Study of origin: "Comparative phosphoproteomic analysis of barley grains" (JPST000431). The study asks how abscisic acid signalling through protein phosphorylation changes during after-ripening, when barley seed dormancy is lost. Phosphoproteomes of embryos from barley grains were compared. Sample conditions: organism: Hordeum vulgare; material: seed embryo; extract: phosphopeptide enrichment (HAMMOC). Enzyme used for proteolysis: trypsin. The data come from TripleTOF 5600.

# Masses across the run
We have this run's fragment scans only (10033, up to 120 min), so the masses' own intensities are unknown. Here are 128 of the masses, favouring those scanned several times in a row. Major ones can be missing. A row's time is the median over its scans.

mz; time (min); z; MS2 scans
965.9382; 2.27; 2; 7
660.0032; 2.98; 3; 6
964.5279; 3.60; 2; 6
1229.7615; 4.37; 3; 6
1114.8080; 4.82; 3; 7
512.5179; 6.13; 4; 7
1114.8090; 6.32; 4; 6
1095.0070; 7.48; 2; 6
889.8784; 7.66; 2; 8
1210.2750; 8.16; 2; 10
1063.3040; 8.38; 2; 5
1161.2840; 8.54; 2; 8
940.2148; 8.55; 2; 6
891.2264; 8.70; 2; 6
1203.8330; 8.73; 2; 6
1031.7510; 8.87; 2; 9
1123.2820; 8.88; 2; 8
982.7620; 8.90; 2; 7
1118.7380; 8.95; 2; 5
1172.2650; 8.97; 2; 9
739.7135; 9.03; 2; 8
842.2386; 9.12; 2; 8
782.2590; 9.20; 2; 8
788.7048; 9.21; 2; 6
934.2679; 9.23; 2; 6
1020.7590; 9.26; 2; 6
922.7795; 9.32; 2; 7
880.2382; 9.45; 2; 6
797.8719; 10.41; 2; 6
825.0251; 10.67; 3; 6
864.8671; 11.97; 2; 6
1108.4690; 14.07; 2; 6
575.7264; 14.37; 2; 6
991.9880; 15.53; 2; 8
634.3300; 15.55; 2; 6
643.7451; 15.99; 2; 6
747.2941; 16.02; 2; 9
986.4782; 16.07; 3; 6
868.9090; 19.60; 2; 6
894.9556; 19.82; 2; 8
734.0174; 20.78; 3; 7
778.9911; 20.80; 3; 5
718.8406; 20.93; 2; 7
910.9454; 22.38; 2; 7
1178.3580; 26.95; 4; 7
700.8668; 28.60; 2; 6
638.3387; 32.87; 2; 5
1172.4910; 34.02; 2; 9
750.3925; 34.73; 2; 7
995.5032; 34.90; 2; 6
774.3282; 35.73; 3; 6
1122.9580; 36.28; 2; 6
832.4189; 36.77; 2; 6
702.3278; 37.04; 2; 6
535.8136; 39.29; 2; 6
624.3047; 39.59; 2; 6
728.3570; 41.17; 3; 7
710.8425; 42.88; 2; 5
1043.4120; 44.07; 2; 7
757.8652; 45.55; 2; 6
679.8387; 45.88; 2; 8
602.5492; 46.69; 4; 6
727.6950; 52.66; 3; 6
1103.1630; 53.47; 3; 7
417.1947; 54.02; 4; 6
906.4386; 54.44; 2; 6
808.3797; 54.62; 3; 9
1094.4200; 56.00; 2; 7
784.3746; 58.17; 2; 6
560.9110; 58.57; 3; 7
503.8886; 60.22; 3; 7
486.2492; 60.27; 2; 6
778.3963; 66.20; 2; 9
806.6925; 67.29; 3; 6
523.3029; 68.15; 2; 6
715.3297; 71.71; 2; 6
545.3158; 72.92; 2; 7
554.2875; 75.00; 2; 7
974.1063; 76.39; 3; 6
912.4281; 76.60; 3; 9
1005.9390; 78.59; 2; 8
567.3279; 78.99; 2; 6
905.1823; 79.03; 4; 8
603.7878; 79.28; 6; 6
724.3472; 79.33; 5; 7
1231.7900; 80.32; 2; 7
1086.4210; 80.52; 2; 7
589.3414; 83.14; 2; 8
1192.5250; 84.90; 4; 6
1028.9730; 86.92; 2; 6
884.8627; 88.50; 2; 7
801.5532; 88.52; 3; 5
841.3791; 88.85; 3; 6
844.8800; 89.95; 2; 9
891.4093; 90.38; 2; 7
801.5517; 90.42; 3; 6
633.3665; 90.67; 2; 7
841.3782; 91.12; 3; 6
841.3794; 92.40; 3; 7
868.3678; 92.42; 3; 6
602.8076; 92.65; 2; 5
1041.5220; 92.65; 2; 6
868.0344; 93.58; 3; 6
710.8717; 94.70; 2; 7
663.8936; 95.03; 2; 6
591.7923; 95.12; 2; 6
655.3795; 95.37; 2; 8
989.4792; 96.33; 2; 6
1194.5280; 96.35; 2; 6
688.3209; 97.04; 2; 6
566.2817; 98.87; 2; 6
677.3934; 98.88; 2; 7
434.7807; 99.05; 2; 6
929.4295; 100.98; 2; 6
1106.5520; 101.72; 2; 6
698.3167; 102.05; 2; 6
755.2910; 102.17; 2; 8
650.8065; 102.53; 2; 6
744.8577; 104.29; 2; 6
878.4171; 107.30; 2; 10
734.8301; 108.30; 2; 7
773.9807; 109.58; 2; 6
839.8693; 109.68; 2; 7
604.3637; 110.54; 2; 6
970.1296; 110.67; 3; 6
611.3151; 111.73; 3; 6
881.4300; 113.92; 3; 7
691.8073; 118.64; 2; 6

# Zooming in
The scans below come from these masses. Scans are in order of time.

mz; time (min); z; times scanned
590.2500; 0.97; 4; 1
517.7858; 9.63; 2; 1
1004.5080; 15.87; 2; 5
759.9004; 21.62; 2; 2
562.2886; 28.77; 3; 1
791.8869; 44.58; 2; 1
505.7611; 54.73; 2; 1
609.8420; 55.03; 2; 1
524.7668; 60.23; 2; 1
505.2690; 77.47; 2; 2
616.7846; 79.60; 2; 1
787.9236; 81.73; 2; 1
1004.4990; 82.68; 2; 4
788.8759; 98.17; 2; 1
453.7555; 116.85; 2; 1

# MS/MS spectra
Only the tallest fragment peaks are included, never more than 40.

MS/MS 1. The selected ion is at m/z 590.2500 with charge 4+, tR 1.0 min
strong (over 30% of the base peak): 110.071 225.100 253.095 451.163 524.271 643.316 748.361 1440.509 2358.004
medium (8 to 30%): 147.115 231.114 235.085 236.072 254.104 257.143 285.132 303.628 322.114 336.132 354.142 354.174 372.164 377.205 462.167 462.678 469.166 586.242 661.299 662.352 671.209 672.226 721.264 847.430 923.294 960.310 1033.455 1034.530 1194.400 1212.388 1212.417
Sequence: DHSEHDSDSSDIDAVSHFTEK (confidence 99%)
Labelled peaks:
| m/z | ion |
|---|---|
| 110.071 | H immonium |
| 147.115 | y1 |
| 225.100 | a2 |
| 235.085 | b4++ |
| 253.095 | b2 |
| 322.114 | b3-H2O |
| 336.132 | int(HSE-H2O) |
| 354.142 | int(HSE) |
| 377.205 | y3 |
| 451.163 | b4-H2O |
| 462.167 | b8++ |
| 469.166 | b4 |
| 524.271 | y4 |
| 643.316 | y5-H2O |
| 721.264 | b6 |
| 748.361 | y6 |
| 847.430 | y7 |
| 1194.400 | b11-H2O |
| 1212.417 | b11 |
| 1440.509 | b13 |

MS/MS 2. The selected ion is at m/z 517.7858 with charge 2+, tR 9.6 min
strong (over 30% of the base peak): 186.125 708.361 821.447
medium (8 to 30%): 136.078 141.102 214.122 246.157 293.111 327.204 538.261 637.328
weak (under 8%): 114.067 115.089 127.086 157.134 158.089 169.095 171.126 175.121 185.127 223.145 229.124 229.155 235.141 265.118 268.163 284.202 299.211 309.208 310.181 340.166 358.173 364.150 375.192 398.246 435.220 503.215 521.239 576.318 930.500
Sequence: NVLAVYEAR (confidence 99%)
Labelled peaks:
| m/z | ion |
|---|---|
| 136.078 | Y immonium |
| 157.134 | int(LA-CO) |
| 158.089 | y1-NH3 |
| 175.121 | y1 |
| 185.127 | int(LA) |
| 186.125 | a2 |
| 214.122 | b2 |
| 246.157 | y2 |
| 299.211 | a3 |
| 310.181 | b3-NH3 |
| 327.204 | b3 |
| 358.173 | y3-NH3 |
| 364.150 | int(YEA) |
| 375.192 | y3 |
| 398.246 | b4 |
| 521.239 | y4-NH3 |
| 538.261 | y4 |
| 637.328 | y5 |
| 708.361 | y6 |
| 821.447 | y7 |

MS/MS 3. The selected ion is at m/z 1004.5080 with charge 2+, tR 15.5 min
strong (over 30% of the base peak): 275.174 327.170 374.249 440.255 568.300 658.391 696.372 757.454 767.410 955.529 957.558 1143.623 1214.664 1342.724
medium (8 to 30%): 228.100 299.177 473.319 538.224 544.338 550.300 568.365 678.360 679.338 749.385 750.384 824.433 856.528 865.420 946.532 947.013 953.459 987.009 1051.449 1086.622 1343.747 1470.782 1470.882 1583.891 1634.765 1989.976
Sequence: T[Phospho]GSVLQQAGETVVNAVVGAK (confidence 75%); TGS[Phospho]VLQQAGETVVNAVVGAK (confidence 20%)
Labelled peaks under the best match:
| m/z | ion |
|---|---|
| 228.100 | b3-H3PO4 |
| 275.174 | y3 |
| 327.170 | b4-H3PO4 |
| 440.255 | b5-H3PO4 |
| 538.224 | b5 |
| 544.338 | y6 |
| 568.300 | b6-H3PO4 |
| 658.391 | y7 |
| 696.372 | b7-H3PO4 |
| 757.454 | y8 |
| 767.410 | b8-H3PO4 |
| 824.433 | b9-H3PO4 |
| 856.528 | y9 |
| 953.459 | b10-H3PO4 |
| 955.529 | precursor-H3PO4++ |
| 957.558 | y10 |
| 1051.449 | b10 |
| 1086.622 | y11 |
| 1143.623 | y12 |
| 1214.664 | y13 |
| 1342.724 | y14 |
| 1470.782 | y15 |
| 1583.891 | y16 |
| 1634.765 | b16 |

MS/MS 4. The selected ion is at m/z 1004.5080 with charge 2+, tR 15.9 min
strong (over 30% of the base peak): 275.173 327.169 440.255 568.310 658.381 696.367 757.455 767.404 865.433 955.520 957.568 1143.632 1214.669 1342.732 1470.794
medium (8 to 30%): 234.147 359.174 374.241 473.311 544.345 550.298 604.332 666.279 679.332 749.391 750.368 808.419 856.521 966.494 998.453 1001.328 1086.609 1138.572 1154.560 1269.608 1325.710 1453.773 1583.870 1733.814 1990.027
Sequence: T[Phospho]GSVLQQAGETVVNAVVGAK (confidence 55%); TGS[Phospho]VLQQAGETVVNAVVGAK (confidence 40%)
Labelled peaks under the best match:
| m/z | ion |
|---|---|
| 275.173 | y3 |
| 327.169 | b4-H3PO4 |
| 374.241 | y4 |
| 440.255 | b5-H3PO4 |
| 473.311 | y5 |
| 544.345 | y6 |
| 568.310 | b6-H3PO4 |
| 658.381 | y7 |
| 666.279 | b6 |
| 696.367 | b7-H3PO4 |
| 757.455 | y8 |
| 767.404 | b8-H3PO4 |
| 856.521 | y9 |
| 955.520 | precursor-H3PO4++ |
| 957.568 | y10 |
| 1086.609 | y11 |
| 1143.632 | y12 |
| 1214.669 | y13 |
| 1325.710 | y14-NH3 |
| 1342.732 | y14 |
| 1453.773 | y15-NH3 |
| 1470.794 | y15 |
| 1583.870 | y16 |
| 1733.814 | b17 |

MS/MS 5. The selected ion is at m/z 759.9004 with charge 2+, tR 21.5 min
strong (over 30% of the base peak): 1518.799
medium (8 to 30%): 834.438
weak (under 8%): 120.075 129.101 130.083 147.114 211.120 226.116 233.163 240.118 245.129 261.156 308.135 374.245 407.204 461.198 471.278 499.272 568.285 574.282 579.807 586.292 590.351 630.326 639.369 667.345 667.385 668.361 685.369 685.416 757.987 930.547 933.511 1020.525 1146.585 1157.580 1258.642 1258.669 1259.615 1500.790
Sequence: FITHSVPFSEINK (confidence 99%)
Labelled peaks:
| m/z | ion |
|---|---|
| 147.114 | y1 |
| 233.163 | a2 |
| 261.156 | b2 |
| 374.245 | y3 |
| 499.272 | b4 |
| 568.285 | b5-H2O |
| 586.292 | b5 |
| 667.345 | b6-H2O |
| 685.369 | b6 |
| 834.438 | y7 |
| 933.511 | y8 |
| 1020.525 | y9 |
| 1157.580 | y10 |
| 1258.642 | b11 |
| 1518.799 | precursor |

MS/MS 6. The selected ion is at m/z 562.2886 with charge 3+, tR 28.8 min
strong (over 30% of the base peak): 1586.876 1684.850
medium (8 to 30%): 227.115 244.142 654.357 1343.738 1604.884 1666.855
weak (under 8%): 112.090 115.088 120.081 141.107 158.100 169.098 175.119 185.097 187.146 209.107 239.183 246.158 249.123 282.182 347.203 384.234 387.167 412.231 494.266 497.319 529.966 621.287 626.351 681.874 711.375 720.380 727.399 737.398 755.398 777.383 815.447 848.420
Sequence: SRPALETIRS[Phospho]FTAR (confidence 70%); SRPALET[Phospho]IRSFTAR (confidence 25%)
Labelled peaks under the best match:
| m/z | ion |
|---|---|
| 120.081 | F immonium |
| 175.119 | y1 |
| 227.115 | b2-NH3 |
| 244.142 | b2 |
| 246.158 | y2 |
| 282.182 | int(PAL) |
| 347.203 | y3 |
| 384.234 | a4 |
| 412.231 | b4 |
| 494.266 | y4 |
| 654.357 | b6 |
| 737.398 | b7-H2O |
| 755.398 | b7 |
| 1343.738 | y12-H3PO4 |
| 1684.850 | precursor |

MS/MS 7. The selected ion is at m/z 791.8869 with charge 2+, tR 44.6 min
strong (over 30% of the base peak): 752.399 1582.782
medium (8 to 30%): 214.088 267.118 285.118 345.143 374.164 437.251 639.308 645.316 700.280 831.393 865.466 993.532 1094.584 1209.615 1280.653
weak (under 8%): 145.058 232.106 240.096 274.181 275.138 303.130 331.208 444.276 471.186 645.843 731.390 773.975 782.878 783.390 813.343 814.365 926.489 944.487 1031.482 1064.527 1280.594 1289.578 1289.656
Sequence: SGSAADTQIISDYVR (confidence 99%)
Labelled peaks:
| m/z | ion |
|---|---|
| 145.058 | b2 |
| 285.118 | b4-H2O |
| 303.130 | b4 |
| 345.143 | int(DTQ) |
| 374.164 | b5 |
| 437.251 | y3 |
| 471.186 | b6-H2O |
| 639.308 | y5 |
| 700.280 | b8-H2O |
| 752.399 | y6 |
| 782.878 | precursor-H2O++ |
| 783.390 | precursor-NH3++ |
| 814.365 | b9-NH3 |
| 831.393 | b9 |
| 865.466 | y7 |
| 993.532 | y8 |
| 1031.482 | b11 |
| 1094.584 | y9 |
| 1209.615 | y10 |
| 1280.653 | y11 |

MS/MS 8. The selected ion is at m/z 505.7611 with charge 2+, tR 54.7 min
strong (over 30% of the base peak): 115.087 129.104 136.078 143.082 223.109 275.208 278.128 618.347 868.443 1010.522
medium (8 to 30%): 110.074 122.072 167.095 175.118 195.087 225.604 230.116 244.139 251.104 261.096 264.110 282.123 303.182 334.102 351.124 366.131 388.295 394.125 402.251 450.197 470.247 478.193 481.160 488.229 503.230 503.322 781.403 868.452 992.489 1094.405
Sequence: AASYDDIKK (confidence 99%)
Labelled peaks:
| m/z | ion |
|---|---|
| 115.087 | a2 |
| 129.104 | y1-H2O |
| 136.078 | Y immonium |
| 143.082 | b2 |
| 230.116 | b3 |
| 275.208 | y2 |
| 366.131 | int(SYD) |
| 388.295 | y3 |
| 394.125 | int(YDD) |
| 470.247 | y8++ |
| 481.160 | int(SYDD) |
| 503.322 | y4 |
| 618.347 | y5 |
| 781.403 | y6 |
| 868.443 | y7 |
| 1010.522 | precursor |

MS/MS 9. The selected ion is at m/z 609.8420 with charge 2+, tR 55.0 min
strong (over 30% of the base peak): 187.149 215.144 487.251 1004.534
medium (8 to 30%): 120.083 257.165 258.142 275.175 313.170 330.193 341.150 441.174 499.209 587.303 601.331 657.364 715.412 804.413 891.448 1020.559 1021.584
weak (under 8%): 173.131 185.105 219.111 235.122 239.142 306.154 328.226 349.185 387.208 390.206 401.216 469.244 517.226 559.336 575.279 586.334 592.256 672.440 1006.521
Sequence: TILSFAVPDQK (confidence 99%)
Labelled peaks:
| m/z | ion |
|---|---|
| 120.083 | F immonium |
| 219.111 | int(FA) |
| 258.142 | y2-NH3 |
| 275.175 | y2 |
| 328.226 | b3 |
| 469.244 | y4-H2O |
| 487.251 | y4 |
| 601.331 | precursor-NH3++ |
| 657.364 | y6 |
| 804.413 | y7 |
| 891.448 | y8 |
| 1004.534 | y9 |

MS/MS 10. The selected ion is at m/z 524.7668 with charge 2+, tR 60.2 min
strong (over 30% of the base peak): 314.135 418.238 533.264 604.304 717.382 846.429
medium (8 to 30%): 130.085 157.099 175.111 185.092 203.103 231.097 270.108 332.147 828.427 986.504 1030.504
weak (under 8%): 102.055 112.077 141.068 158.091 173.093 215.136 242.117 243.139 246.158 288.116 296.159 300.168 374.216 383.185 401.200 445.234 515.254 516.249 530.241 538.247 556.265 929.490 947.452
Sequence: TTEIADTAAR (confidence 99%)
Labelled peaks:
| m/z | ion |
|---|---|
| 102.055 | E immonium |
| 158.091 | y1-NH3 |
| 173.093 | int(TA) |
| 185.092 | b2-H2O |
| 203.103 | b2 |
| 231.097 | int(TE) |
| 246.158 | y2 |
| 300.168 | y3-NH3 |
| 314.135 | b3-H2O |
| 332.147 | b3 |
| 401.200 | int(IADT) |
| 418.238 | y4 |
| 445.234 | b4 |
| 515.254 | y5-H2O |
| 516.249 | precursor-NH3++ |
| 533.264 | y5 |
| 604.304 | y6 |
| 717.382 | y7 |
| 828.427 | y8-H2O |
| 846.429 | y8 |

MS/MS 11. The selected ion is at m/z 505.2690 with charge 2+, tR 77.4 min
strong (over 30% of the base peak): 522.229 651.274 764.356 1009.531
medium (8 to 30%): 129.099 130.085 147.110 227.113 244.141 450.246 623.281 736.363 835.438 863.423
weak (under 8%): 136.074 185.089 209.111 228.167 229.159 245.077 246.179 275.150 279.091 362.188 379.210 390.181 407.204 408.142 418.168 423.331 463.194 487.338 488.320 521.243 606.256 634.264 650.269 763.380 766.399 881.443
Sequence: SRYDEIVK (confidence 99%)
Labelled peaks:
| m/z | ion |
|---|---|
| 130.085 | y1-NH3 |
| 136.074 | Y immonium |
| 147.110 | y1 |
| 227.113 | b2-NH3 |
| 229.159 | y2-NH3 |
| 244.141 | b2 |
| 245.077 | int(DE) |
| 246.179 | y2 |
| 379.210 | a3 |
| 390.181 | b3-NH3 |
| 407.204 | b3 |
| 408.142 | int(YDE) |
| 522.229 | b4 |
| 623.281 | a5 |
| 651.274 | b5 |
| 736.363 | a6 |
| 764.356 | b6 |
| 766.399 | y6 |
| 863.423 | b7 |
| 1009.531 | precursor |

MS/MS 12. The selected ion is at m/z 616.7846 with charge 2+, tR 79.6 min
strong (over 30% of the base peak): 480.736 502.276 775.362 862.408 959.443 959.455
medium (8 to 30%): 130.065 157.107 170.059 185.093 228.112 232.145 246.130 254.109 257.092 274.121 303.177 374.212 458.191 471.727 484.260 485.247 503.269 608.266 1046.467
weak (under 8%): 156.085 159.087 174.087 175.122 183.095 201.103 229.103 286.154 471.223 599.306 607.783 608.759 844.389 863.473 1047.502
Sequence: WSPSGTDQAAGR (confidence 99%)
Labelled peaks:
| m/z | ion |
|---|---|
| 157.107 | y1-H2O |
| 175.122 | y1 |
| 185.093 | int(SP) |
| 232.145 | y2 |
| 274.121 | b2 |
| 286.154 | y3-NH3 |
| 303.177 | y3 |
| 374.212 | y4 |
| 458.191 | int(PSGTD) |
| 471.223 | y10-H2O++ |
| 485.247 | y5-NH3 |
| 502.276 | y5 |
| 607.783 | precursor-H2O++ |
| 608.266 | precursor-NH3++ |
| 775.362 | y8 |
| 844.389 | y9-H2O |
| 862.408 | y9 |
| 959.455 | y10 |
| 1046.467 | y11 |

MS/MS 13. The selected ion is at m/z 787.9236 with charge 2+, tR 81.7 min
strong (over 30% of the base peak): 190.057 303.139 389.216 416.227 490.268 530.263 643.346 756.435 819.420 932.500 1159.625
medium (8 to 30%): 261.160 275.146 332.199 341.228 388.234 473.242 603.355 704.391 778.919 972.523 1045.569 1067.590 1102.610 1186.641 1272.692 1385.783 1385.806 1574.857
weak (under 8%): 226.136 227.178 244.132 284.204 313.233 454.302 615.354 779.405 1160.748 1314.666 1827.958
Sequence: [Acetyl]-M[Oxidation]LLGGLIDTLTGANK (confidence 99%)
Labelled peaks:
| m/z | ion |
|---|---|
| 190.057 | b1 |
| 227.178 | int(LL) |
| 244.132 | y2-NH3 |
| 261.160 | y2 |
| 275.146 | a2 |
| 303.139 | b2 |
| 332.199 | y3 |
| 388.234 | a3 |
| 389.216 | y4 |
| 416.227 | b3 |
| 473.242 | b4 |
| 490.268 | y5 |
| 530.263 | b5 |
| 603.355 | y6 |
| 615.354 | a6 |
| 643.346 | b6 |
| 704.391 | y7 |
| 756.435 | b7 |
| 778.919 | precursor-H2O++ |
| 779.405 | precursor-NH3++ |
| 819.420 | y8 |
| 932.500 | y9 |
| 972.523 | b9 |
| 1045.569 | y10 |
| 1067.590 | b10-H2O |
| 1102.610 | y11 |
| 1159.625 | y12 |
| 1186.641 | b11 |
| 1272.692 | y13 |
| 1385.806 | y14 |
| 1574.857 | precursor |

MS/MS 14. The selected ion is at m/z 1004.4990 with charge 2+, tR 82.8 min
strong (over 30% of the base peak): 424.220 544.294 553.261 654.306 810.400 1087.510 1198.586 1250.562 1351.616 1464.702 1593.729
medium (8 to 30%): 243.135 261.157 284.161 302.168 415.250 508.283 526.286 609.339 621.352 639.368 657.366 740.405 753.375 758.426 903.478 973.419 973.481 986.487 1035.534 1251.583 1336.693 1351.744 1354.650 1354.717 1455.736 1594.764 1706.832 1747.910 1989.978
Sequence: TTVLELTYNYGVTEYNK (confidence 99%)
Labelled peaks:
| m/z | ion |
|---|---|
| 243.135 | int(LE) |
| 261.157 | y2 |
| 284.161 | b3-H2O |
| 302.168 | b3 |
| 415.250 | b4 |
| 424.220 | y3 |
| 526.286 | b5-H2O |
| 544.294 | b5 |
| 553.261 | y4 |
| 639.368 | b6-H2O |
| 654.306 | y5 |
| 740.405 | b7-H2O |
| 753.375 | y6 |
| 758.426 | b7 |
| 810.400 | y7 |
| 903.478 | b8-H2O |
| 973.481 | y8 |
| 1035.534 | b9 |
| 1087.510 | y9 |
| 1198.586 | b10 |
| 1250.562 | y10 |
| 1336.693 | b12-H2O |
| 1351.616 | y11 |
| 1455.736 | b13 |
| 1464.702 | y12 |
| 1593.729 | y13 |
| 1706.832 | y14 |

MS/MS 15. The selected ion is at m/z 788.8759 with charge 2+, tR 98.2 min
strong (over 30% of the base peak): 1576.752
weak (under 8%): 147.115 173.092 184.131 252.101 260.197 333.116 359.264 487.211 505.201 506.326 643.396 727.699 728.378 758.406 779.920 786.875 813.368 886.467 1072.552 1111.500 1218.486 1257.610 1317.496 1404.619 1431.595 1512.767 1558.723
Sequence: ATM[Oxidation]GQGEQDHFVLK (confidence 99%)
Labelled peaks:
| m/z | ion |
|---|---|
| 147.115 | y1 |
| 173.092 | b2 |
| 260.197 | y2 |
| 359.264 | y3 |
| 505.201 | b5 |
| 506.326 | y4 |
| 643.396 | y5 |
| 758.406 | y6 |
| 886.467 | y7 |
| 1072.552 | y9 |
| 1218.486 | b11 |
| 1257.610 | y11 |

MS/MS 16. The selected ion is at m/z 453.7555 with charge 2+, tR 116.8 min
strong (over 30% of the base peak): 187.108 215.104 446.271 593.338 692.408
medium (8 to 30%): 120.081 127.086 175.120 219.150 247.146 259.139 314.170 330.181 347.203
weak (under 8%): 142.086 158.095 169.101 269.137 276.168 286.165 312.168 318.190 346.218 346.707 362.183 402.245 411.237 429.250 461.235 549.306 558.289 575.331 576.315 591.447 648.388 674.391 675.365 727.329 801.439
Sequence: DVVSFLAR (confidence 65%); DVVFSLAR (confidence 20%)
Labelled peaks under the best match:
| m/z | ion |
|---|---|
| 120.081 | F immonium |
| 158.095 | y1-NH3 |
| 175.120 | y1 |
| 187.108 | a2 |
| 215.104 | b2 |
| 314.170 | b3 |
| 346.707 | y6++ |
| 575.331 | y5-H2O |
| 576.315 | y5-NH3 |
| 593.338 | y5 |
| 674.391 | y6-H2O |
| 692.408 | y6 |

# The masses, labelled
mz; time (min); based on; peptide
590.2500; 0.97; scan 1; DHSEHDSDSSDIDAVSHFTEK
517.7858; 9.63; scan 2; NVLAVYEAR
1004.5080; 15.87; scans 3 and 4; T[Phospho]GSVLQQAGETVVNAVVGAK (site uncertain)
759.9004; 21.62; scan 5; FITHSVPFSEINK
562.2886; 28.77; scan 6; SRPALETIRS[Phospho]FTAR (site uncertain)
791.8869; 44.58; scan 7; SGSAADTQIISDYVR
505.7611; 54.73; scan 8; AASYDDIKK
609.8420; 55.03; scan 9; TILSFAVPDQK
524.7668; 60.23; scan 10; TTEIADTAAR
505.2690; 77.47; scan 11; SRYDEIVK
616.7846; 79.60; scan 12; WSPSGTDQAAGR
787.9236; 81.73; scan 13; [Acetyl]-M[Oxidation]LLGGLIDTLTGANK
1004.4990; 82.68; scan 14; TTVLELTYNYGVTEYNK
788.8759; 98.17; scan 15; ATM[Oxidation]GQGEQDHFVLK
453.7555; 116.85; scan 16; DVVSFLAR (uncertain)